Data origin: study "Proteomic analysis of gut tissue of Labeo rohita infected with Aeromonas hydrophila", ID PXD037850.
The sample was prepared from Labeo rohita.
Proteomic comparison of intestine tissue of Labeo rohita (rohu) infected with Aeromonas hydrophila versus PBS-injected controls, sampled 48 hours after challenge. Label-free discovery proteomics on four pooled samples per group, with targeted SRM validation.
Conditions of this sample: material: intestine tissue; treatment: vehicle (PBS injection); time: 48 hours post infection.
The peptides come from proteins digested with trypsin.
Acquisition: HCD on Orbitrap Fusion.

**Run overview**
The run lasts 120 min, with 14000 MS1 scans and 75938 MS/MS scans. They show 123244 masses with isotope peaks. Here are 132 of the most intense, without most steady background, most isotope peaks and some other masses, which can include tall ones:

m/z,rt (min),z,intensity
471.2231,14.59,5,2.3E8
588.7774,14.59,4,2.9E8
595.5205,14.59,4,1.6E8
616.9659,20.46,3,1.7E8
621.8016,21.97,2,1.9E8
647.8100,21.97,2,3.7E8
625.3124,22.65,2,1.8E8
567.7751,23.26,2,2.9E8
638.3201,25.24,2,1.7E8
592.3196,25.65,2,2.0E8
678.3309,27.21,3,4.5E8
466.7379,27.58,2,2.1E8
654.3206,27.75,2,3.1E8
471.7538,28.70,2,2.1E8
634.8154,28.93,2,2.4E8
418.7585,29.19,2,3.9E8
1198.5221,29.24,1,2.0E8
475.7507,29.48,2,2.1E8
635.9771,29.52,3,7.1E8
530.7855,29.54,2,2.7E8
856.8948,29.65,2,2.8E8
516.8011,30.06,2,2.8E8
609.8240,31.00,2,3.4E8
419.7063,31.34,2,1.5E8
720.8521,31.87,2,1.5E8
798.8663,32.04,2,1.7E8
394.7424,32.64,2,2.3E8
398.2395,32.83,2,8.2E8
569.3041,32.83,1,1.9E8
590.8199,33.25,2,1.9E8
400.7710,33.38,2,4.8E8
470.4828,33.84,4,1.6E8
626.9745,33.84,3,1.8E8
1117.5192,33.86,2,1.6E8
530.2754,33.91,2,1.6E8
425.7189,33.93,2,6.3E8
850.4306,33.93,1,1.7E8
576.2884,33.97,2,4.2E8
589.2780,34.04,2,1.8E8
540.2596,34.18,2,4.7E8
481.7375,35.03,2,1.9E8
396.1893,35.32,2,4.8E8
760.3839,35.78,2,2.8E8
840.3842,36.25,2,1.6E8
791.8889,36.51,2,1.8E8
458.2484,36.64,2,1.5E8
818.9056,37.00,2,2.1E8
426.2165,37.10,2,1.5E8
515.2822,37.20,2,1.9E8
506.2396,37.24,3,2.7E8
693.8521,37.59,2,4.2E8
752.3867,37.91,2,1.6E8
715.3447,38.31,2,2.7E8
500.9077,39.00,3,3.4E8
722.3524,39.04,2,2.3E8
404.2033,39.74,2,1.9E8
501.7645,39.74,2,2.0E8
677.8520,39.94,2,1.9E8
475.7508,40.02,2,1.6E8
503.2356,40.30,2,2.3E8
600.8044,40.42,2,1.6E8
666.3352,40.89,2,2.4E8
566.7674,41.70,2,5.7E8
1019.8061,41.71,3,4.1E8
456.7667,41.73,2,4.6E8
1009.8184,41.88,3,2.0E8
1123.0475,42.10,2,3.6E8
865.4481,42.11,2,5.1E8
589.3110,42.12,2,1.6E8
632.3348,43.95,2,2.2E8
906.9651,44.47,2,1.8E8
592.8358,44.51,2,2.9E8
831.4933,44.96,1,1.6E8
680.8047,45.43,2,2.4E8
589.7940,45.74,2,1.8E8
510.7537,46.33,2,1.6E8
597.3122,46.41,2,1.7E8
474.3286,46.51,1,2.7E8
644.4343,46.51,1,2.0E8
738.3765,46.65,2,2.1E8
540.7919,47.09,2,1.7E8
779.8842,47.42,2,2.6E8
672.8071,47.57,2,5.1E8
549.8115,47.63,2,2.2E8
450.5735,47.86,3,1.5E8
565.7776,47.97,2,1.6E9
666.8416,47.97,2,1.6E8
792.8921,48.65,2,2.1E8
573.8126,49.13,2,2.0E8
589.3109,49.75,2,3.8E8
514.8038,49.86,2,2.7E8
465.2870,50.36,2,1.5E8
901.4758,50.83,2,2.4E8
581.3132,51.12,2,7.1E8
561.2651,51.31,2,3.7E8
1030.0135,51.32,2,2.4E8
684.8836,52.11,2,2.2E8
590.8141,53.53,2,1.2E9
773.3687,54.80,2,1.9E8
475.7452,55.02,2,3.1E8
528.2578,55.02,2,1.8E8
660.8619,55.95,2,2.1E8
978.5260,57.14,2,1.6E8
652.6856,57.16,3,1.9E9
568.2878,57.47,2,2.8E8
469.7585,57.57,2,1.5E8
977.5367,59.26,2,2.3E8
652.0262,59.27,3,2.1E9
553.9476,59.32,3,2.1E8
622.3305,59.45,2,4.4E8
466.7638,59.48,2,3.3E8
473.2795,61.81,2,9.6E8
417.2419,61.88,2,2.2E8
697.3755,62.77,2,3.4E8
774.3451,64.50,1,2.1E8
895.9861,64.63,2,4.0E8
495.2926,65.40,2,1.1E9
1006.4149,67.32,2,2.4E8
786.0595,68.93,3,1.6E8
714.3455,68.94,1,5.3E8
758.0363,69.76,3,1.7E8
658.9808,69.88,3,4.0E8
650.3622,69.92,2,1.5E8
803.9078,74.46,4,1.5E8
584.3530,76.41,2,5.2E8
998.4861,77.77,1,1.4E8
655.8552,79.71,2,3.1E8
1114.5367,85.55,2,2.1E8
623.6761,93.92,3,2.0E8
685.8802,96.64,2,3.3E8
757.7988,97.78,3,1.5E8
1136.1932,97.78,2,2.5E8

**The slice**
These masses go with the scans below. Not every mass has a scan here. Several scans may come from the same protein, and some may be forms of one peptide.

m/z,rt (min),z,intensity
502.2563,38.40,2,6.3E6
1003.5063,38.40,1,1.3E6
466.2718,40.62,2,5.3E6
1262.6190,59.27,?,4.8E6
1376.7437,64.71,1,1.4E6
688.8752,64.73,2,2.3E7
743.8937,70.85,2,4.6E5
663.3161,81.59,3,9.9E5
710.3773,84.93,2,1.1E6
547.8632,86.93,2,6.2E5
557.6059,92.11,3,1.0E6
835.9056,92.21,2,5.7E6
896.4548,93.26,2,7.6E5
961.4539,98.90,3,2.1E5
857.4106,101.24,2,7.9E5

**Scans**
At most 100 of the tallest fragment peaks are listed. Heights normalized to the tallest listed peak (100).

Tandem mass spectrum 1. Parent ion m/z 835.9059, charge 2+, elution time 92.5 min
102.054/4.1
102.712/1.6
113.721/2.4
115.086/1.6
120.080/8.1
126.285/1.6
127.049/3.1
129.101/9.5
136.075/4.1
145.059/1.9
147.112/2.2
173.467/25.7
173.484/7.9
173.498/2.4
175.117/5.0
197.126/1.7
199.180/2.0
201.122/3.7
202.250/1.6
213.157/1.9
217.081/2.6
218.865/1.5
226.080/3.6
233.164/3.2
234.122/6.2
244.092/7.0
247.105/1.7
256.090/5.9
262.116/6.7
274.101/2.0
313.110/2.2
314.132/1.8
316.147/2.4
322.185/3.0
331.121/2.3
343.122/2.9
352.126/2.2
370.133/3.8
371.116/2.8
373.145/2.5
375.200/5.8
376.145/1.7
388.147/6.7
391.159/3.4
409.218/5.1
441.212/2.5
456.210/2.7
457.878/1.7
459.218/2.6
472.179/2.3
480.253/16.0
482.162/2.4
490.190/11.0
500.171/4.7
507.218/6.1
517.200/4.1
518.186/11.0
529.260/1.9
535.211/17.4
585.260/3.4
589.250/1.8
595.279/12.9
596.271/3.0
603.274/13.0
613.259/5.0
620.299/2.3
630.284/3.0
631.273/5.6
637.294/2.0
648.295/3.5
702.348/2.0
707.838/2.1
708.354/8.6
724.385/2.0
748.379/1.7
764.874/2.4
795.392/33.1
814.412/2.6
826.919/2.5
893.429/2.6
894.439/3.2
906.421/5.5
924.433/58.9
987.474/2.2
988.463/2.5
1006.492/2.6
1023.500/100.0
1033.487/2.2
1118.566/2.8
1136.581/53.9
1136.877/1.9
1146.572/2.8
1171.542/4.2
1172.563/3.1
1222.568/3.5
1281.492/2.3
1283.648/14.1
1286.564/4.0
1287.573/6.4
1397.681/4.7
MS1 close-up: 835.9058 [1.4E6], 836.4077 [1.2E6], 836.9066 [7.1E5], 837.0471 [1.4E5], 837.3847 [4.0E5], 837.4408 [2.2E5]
Leading candidate: GSENFIVESLDASFR [very strong, 99%]
Source protein: Translocon-associated protein subunit alpha (H4Q32_019833, A0ABQ8LDD3)
Peak assignments: 175.117 [y1] | 322.185 [y2] | 409.218 [y3] | 480.253 [y4] | 595.279 [y5] | 708.354 [y6] | 795.392 [y7] | 924.433 [y8] | 1023.500 [y9] | 1136.581 [y10] | 1283.648 [y11] | 1397.681 [y12] | 145.059 [b2] | 274.101 [b3] | 388.147 [b4] | 535.211 [b5] | 648.295 [b6] | 906.421 [y8-H2O] | 1118.566 [y10-H2O] | 127.049 [b2-H2O] | 256.090 [b3-H2O] | 370.133 [b4-H2O] | 371.116 [b4-NH3] | 517.200 [b5-H2O] | 518.186 [b5-NH3] | 630.284 [b6-H2O] | 631.273 [b6-NH3] | 507.218 [a5] | 620.299 [a6] | 201.122 [internal SL] | 213.157 [internal IV] | 217.081 [internal SE] | 226.080 [internal EN-H2O] | 234.122 [internal NF-CO] | 244.092 [internal EN] | 262.116 [internal NF] | 313.110 [internal SEN-H2O] | 316.147 [internal VES] | 331.121 [internal SEN] | 373.145 [internal ENF-H2O] | 375.200 [internal NFI] | 391.159 [internal ENF] | 102.054 [immonium E] | 120.080 [immonium F]

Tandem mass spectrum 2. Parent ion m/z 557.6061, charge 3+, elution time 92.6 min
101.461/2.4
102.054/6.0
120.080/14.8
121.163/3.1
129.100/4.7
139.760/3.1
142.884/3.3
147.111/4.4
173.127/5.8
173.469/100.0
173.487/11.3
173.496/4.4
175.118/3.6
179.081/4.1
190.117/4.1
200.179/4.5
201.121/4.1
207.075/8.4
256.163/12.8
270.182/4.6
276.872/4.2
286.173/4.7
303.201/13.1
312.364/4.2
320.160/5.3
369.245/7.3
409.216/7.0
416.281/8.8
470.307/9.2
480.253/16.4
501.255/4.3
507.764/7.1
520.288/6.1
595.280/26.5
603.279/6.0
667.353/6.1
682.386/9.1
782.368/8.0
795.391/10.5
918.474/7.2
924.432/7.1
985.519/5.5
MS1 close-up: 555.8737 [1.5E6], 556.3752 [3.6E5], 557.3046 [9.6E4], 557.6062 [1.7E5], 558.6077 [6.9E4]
The same neutral mass as scan 1, in a different charge state and at about the same time. Shared peaks include that scan's y1, y3, y4, y5, y7 and y8.
Leading candidate: GSENFIVESLDASFR [strong, 90%]
Source protein: Translocon-associated protein subunit alpha (H4Q32_019833, A0ABQ8LDD3)
Peak assignments: 175.118 [y1] | 409.216 [y3] | 480.253 [y4] | 595.280 [y5] | 795.391 [y7] | 924.432 [y8] | 102.054 [immonium E] | 120.080 [immonium F]

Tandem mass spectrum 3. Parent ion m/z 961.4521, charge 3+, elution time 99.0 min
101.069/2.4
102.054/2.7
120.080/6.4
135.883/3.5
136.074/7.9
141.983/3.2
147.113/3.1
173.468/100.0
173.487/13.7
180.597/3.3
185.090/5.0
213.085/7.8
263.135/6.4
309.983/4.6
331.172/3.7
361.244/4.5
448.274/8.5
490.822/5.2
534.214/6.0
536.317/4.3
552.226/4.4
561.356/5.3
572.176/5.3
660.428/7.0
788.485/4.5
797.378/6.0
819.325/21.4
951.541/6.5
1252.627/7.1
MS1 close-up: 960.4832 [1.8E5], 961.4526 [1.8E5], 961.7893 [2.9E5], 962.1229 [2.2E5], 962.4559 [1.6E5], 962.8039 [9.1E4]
Leading candidate: LLEDFLQEGEDPDEDDAYQVLSTLK [strong, 90%]
Source protein: a variant or close relative of Cohesin subunit SA (ROHU_004314, A0A498NMW9)
Peak assignments: 147.113 [y1] | 361.244 [y3] | 448.274 [y4] | 561.356 [y5] | 660.428 [y6] | 788.485 [y7] | 951.541 [y8] | 1252.627 [y11] | 797.378 [y14++] | 572.176 [internal PDEDD] | 101.069 [immonium Q] | 102.054 [immonium E] | 120.080 [immonium F] | 136.074 [immonium Y]

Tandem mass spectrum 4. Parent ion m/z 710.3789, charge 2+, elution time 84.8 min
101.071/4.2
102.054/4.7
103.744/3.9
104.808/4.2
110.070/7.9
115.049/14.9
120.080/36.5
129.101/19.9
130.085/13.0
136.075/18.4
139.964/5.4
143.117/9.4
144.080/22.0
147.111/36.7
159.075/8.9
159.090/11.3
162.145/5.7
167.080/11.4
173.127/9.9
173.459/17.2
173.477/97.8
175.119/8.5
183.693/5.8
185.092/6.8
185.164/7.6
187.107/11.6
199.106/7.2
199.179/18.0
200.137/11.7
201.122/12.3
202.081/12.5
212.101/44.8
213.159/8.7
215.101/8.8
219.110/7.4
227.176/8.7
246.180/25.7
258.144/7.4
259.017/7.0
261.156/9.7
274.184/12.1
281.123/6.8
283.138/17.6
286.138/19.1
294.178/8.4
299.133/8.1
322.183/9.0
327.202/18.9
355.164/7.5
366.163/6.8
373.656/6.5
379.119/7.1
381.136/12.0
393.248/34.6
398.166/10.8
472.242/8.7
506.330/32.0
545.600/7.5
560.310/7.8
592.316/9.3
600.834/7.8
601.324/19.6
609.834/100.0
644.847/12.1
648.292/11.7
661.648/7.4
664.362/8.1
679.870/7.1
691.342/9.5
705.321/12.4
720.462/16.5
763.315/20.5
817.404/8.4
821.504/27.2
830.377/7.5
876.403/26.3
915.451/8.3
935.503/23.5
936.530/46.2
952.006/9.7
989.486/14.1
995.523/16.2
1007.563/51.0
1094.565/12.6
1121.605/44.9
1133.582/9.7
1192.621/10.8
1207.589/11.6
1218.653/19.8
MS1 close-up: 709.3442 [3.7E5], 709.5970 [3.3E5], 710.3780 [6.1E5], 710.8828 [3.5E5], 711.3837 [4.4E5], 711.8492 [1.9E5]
Leading candidate: (carb)-ASPNADTTILFVK [strong, 85%]
Source protein: Translocon-associated protein subunit alpha (H4Q32_019833, A0ABQ8LDD3)
Peak assignments: 147.111 [y1] | 246.180 [y2] | 393.248 [y3] | 506.330 [y4] | 720.462 [y6] | 821.504 [y7] | 936.530 [y8] | 1007.563 [y9] | 1121.605 [y10] | 1218.653 [y11] | 609.834 [y11++] | 115.049 [b1] | 202.081 [b2] | 299.133 [b3] | 129.101 [y1-H2O] | 130.085 [y1-NH3] | 600.834 [y11-H2O++] | 601.324 [y11-NH3++] | 644.847 [y12-NH3++] | 281.123 [b3-H2O] | 283.138 [internal PNA] | 398.166 [internal PNAD] | 120.080 [immonium F]

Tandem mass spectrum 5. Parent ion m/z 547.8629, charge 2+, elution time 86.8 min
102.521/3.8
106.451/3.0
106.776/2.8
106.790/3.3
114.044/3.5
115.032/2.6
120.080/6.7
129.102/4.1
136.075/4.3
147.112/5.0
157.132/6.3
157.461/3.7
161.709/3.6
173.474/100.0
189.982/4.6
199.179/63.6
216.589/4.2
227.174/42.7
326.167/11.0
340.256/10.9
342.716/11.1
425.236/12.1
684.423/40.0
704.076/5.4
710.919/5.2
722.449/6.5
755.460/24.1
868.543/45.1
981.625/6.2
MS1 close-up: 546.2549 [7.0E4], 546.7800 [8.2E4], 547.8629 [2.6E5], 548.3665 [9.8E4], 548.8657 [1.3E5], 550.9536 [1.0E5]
Leading candidate: ILLAPLDVLK [very strong, 99%]
Source protein: NADPH:adrenodoxin mitochondrial (ROHU_011450, A0A498LLL7)
Peak assignments: 147.112 [y1] | 684.423 [y6] | 342.716 [y6++] | 755.460 [y7] | 868.543 [y8] | 981.625 [y9] | 227.174 [b2] | 340.256 [b3] | 129.102 [y1-H2O] | 199.179 [a2] | 326.167 [internal PLD] | 425.236 [internal PLDV]

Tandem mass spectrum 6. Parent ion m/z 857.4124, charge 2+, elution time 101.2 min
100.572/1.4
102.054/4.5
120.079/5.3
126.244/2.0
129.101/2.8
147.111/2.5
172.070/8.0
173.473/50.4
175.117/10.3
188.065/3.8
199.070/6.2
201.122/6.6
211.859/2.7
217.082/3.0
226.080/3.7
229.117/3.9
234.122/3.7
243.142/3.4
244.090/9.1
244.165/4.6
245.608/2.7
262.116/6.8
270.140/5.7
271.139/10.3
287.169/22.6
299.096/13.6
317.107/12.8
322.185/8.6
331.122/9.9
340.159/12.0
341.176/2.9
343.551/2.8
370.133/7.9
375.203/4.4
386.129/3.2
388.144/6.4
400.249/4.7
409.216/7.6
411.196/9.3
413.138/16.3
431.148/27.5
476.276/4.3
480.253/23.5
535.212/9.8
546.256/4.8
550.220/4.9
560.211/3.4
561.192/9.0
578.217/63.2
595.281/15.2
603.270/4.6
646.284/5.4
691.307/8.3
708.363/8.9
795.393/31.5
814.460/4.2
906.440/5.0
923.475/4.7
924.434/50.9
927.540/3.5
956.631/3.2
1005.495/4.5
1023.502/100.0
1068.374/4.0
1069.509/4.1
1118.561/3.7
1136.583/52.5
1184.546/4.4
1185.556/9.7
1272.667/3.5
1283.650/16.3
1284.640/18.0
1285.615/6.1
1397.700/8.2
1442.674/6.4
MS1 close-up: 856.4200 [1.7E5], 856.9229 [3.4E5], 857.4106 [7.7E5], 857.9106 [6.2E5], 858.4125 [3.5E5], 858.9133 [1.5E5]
Compared with scan 1, this peptide measures about 43.01 Da heavier. Recurring here: scan 1's y5, y6, y7, y8, y9, y10, y11 and y12. Moved by the same mass: that scan's b3 to 317.107, b4 to 431.148, b5 to 578.217.
Leading candidate: (carb)-GSENFIVESLDASFR [moderate, 75%]
Source protein: Translocon-associated protein subunit alpha (H4Q32_019833, A0ABQ8LDD3), if the peptide is right
Peak assignments: 175.117 [y1] | 322.185 [y2] | 409.216 [y3] | 480.253 [y4] | 595.281 [y5] | 708.363 [y6] | 795.393 [y7] | 924.434 [y8] | 1023.502 [y9] | 1136.583 [y10] | 1283.650 [y11] | 1397.700 [y12] | 188.065 [b2] | 317.107 [b3] | 431.148 [b4] | 578.217 [b5] | 1005.495 [y9-H2O] | 299.096 [b3-H2O] | 413.138 [b4-H2O] | 560.211 [b5-H2O] | 561.192 [b5-NH3] | 550.220 [a5] | 199.070 [internal SE-H2O] | 201.122 [internal SL] | 217.082 [internal SE] | 226.080 [internal EN-H2O] | 229.117 [internal VE] | 234.122 [internal NF-CO] | 244.090 [internal EN] | 262.116 [internal NF] | 331.122 [internal SEN] | 375.203 [internal NFI] | 102.054 [immonium E] | 120.079 [immonium F]

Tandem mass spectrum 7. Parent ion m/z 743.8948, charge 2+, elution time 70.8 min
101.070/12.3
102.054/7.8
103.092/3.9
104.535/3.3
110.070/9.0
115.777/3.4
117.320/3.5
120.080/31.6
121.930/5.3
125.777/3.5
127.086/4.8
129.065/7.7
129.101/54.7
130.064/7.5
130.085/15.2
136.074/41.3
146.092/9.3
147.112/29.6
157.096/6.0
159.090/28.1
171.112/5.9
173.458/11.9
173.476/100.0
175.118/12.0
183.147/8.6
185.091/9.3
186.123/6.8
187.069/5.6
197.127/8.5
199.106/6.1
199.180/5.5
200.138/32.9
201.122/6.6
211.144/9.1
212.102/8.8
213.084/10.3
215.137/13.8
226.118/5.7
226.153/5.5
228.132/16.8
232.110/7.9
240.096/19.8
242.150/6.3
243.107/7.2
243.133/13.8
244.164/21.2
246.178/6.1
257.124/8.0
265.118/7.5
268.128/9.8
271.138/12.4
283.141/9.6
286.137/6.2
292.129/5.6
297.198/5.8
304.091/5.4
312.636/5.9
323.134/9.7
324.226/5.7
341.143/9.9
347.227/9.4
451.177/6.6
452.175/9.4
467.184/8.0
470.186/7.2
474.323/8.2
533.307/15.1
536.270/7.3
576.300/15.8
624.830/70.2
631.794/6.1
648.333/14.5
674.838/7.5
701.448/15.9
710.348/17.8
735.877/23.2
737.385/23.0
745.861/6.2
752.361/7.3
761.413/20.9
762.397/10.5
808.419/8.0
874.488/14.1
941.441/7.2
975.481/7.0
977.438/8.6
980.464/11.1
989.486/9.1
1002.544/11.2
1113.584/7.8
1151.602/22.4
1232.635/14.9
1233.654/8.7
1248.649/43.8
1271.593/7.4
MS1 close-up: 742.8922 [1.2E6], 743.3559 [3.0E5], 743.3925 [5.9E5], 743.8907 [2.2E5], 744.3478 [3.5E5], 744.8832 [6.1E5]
Leading candidate: unidentified

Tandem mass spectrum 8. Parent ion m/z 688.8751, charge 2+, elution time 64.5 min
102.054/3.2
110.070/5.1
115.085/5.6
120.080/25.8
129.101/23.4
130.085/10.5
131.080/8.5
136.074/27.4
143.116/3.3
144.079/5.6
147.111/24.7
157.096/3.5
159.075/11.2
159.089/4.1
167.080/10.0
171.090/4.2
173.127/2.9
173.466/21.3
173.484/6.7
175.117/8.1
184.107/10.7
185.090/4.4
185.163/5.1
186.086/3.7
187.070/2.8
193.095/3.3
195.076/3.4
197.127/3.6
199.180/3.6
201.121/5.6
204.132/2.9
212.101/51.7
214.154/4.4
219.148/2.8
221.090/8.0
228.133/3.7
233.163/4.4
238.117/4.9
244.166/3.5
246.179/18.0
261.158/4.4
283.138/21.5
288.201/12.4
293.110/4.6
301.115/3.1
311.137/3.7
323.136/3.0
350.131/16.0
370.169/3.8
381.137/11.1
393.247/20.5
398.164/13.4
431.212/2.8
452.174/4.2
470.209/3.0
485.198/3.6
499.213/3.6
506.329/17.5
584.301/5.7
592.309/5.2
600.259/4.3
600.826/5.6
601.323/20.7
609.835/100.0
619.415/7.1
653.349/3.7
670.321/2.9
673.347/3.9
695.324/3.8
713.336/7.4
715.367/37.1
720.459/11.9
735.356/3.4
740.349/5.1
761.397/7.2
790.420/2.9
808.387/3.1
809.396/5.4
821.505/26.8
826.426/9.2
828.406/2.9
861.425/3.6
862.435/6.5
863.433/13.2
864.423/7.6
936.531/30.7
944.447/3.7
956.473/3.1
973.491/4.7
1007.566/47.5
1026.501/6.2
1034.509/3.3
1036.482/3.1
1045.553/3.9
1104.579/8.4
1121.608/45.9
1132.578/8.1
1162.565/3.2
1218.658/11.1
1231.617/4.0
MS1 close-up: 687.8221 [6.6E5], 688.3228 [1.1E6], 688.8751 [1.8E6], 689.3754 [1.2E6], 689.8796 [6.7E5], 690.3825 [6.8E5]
Relative to scan 4, the neutral mass is about 43.01 Da lighter. The peaks in common include that scan's y4, y6, y7, y8, y9, y10, y11 and y11++. Shifted by that mass: that scan's b2 to 159.075.
Leading candidate: ASPNADTTILFVK [very strong, 99%]
Source protein: Translocon-associated protein subunit alpha (H4Q32_019833, A0ABQ8LDD3)
Peak assignments: 147.111 [y1] | 246.179 [y2] | 393.247 [y3] | 506.329 [y4] | 619.415 [y5] | 720.459 [y6] | 821.505 [y7] | 936.531 [y8] | 1007.566 [y9] | 1121.608 [y10] | 1218.658 [y11] | 609.835 [y11++] | 653.349 [y12++] | 159.075 [b2] | 370.169 [b4] | 129.101 [y1-H2O] | 130.085 [y1-NH3] | 1104.579 [y10-NH3] | 600.826 [y11-H2O++] | 601.323 [y11-NH3++] | 238.117 [b3-H2O] | 131.080 [a2] | 228.133 [a3] | 157.096 [internal SP-CO] | 167.080 [internal SP-H2O] | 184.107 [internal PN-CO] | 185.090 [internal SP] | 186.086 [internal NA] | 187.070 [internal AD] | 212.101 [internal PN] | 233.163 [internal LF-CO] | 261.158 [internal LF] | 283.138 [internal PNA] | 398.164 [internal PNAD] | 431.212 [internal DTTI] | 499.213 [internal PNADT] | 600.259 [internal PNADTT] | 120.080 [immonium F]

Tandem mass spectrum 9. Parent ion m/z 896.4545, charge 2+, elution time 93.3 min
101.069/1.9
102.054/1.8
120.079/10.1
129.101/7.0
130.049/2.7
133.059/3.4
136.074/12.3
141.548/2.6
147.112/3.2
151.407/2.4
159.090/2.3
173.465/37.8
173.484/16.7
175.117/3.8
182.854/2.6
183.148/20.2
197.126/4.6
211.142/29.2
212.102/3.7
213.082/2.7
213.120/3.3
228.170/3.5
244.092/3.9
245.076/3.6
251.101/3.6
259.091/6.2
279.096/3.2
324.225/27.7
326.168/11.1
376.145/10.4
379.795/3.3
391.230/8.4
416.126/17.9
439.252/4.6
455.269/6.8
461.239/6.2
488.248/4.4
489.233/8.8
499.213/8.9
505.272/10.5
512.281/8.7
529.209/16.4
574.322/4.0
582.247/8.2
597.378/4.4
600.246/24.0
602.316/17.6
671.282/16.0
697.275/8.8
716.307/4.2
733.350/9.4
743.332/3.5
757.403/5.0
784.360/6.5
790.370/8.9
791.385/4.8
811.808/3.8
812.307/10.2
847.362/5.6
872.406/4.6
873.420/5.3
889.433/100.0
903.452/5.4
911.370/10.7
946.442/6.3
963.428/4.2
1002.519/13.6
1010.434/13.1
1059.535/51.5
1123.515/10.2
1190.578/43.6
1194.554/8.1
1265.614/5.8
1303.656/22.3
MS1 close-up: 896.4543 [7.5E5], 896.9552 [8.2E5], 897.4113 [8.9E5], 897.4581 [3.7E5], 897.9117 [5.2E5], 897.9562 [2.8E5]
Leading candidate: YDPLLMGIPASENPFK [very strong, 99%]
Source protein: Guanine nucleotide-binding protein subunit gamma (ROHU_028431, A0A498M5P9)
Peak assignments: 147.112 [y1] | 391.230 [y3] | 505.272 [y4] | 889.433 [y8] | 1002.519 [y9] | 1059.535 [y10] | 1190.578 [y11] | 1303.656 [y12] | 757.403 [y14++] | 279.096 [b2] | 376.145 [b3] | 489.233 [b4] | 602.316 [b5] | 733.350 [b6] | 790.370 [b7] | 903.452 [b8] | 129.101 [y1-H2O] | 488.248 [y4-NH3] | 872.406 [y8-NH3] | 251.101 [a2] | 574.322 [a5] | 183.148 [internal PL-CO] | 211.142 [internal PL] | 212.102 [internal NP] | 244.092 [internal EN] | 324.225 [internal PLL] | 326.168 [internal DPL] | 439.252 [internal DPLL] | 499.213 [internal PASEN] | 102.054 [immonium E] | 120.079 [immonium F] | 136.074 [immonium Y]

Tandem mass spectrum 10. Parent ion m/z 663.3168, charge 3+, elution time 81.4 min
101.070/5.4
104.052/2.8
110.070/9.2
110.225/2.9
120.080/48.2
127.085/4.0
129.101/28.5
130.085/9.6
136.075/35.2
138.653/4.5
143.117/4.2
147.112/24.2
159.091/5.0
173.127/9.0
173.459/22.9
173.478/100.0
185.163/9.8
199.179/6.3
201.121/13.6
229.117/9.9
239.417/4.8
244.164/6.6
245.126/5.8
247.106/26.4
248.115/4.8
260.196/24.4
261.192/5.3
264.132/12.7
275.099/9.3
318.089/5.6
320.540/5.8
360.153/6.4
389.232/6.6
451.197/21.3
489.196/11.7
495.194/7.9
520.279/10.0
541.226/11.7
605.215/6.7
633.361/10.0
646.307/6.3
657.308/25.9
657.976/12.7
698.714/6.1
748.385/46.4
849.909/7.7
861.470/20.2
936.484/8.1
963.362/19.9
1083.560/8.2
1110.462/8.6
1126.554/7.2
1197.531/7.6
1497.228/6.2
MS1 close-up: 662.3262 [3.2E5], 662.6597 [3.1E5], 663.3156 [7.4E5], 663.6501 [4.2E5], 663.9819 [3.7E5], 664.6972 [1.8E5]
Leading candidate: QYDSEKDNFIDLMELK [strong, 90%]
Source protein: EF-hand domain-containing D2 (ROHU_018490, A0A498LP25)
Peak assignments: 147.112 [y1] | 260.196 [y2] | 389.232 [y3] | 520.279 [y4] | 633.361 [y5] | 748.385 [y6] | 861.470 [y7] | 129.101 [y1-H2O] | 130.085 [y1-NH3] | 275.099 [b2-NH3] | 605.215 [b5-H2O] | 963.362 [b8-NH3] | 101.070 [a1] | 264.132 [a2] | 657.308 [p-H2O+++] | 201.121 [internal ID-CO] | 229.117 [internal ID] | 489.196 [internal DLME] | 104.052 [immonium M] | 120.080 [immonium F] | 136.075 [immonium Y]

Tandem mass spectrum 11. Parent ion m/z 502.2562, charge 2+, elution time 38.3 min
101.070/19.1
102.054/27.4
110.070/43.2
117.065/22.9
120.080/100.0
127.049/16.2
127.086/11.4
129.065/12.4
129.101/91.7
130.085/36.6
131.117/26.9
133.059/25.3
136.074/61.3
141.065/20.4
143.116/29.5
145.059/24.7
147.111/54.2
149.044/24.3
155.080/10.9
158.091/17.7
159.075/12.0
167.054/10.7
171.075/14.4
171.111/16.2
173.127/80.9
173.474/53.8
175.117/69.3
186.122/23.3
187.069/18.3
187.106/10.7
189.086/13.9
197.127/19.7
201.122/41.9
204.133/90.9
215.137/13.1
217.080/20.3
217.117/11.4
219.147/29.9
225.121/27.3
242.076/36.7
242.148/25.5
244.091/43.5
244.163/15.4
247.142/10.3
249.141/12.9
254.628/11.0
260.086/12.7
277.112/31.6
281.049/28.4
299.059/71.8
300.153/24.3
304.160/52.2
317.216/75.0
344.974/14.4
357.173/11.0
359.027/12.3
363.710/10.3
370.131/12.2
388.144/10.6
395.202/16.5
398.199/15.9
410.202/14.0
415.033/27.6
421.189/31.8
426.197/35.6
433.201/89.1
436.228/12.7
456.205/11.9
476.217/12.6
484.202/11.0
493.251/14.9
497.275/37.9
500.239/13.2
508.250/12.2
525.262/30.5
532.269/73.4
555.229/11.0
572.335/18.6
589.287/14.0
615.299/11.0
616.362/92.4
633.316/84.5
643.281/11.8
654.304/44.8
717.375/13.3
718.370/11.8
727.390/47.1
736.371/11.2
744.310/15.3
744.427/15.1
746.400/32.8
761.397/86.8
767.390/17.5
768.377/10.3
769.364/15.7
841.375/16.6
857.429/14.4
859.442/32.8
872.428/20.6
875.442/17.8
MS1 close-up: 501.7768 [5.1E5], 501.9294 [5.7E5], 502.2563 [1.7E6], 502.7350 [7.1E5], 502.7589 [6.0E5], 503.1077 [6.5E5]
Leading candidate: GSDQLGELGK [very strong, 99%]
Source protein: ATPase inhibitor, mitochondrial (ROHU_003202, A0A498NVV9)
Peak assignments: 147.111 [y1] | 204.133 [y2] | 317.216 [y3] | 616.362 [y6] | 744.427 [y7] | 859.442 [y8] | 145.059 [b2] | 260.086 [b3] | 388.144 [b4] | 129.101 [y1-H2O] | 130.085 [y1-NH3] | 186.122 [y2-H2O] | 187.106 [y2-NH3] | 727.390 [y7-NH3] | 363.710 [y7-H2O++] | 127.049 [b2-H2O] | 242.076 [b3-H2O] | 370.131 [b4-H2O] | 484.202 [b5-NH3] | 117.065 [a2] | 493.251 [p-H2O++] | 300.153 [internal LGE] | 357.173 [internal DQL] | 101.070 [immonium Q] | 102.054 [immonium E]

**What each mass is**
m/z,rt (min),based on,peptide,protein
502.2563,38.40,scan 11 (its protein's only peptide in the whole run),GSDQLGELGK,"ATPase inhibitor, mitochondrial (A0A498NVV9) (rests on one peptide)"
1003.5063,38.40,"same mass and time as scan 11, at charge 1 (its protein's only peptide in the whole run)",GSDQLGELGK,"ATPase inhibitor, mitochondrial (A0A498NVV9) (rests on one peptide)"
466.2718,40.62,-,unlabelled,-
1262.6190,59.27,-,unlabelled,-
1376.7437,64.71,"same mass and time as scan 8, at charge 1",ASPNADTTILFVK,Translocon-associated protein subunit alpha (A0ABQ8LDD3)
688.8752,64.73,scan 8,ASPNADTTILFVK,Translocon-associated protein subunit alpha (A0ABQ8LDD3)
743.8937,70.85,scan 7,unlabelled,-
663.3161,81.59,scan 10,QYDSEKDNFIDLMELK,EF-hand domain-containing D2 (A0A498LP25)
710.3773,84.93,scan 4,(carb)-ASPNADTTILFVK,Translocon-associated protein subunit alpha (A0ABQ8LDD3)
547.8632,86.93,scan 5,ILLAPLDVLK,NADPH:adrenodoxin mitochondrial (A0A498LLL7)
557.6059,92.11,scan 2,GSENFIVESLDASFR,Translocon-associated protein subunit alpha (A0ABQ8LDD3)
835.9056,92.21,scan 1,GSENFIVESLDASFR,Translocon-associated protein subunit alpha (A0ABQ8LDD3)
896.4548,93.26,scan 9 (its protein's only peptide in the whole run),YDPLLMGIPASENPFK,Guanine nucleotide-binding protein subunit gamma (A0A498M5P9) (rests on one peptide)
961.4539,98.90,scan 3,LLEDFLQEGEDPDEDDAYQVLSTLK,a variant or close relative of Cohesin subunit SA (A0A498NMW9)
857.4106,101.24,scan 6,(carb)-GSENFIVESLDASFR (uncertain),"Translocon-associated protein subunit alpha (A0ABQ8LDD3), if the peptide is right"

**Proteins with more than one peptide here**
- Scans 1, 2, 4 and 8: 2 peptides of Translocon-associated protein subunit alpha (H4Q32_019833, A0ABQ8LDD3). These scans cover residues 65-77 and 97-111 of its 271 residues. Scan 6 may belong here too.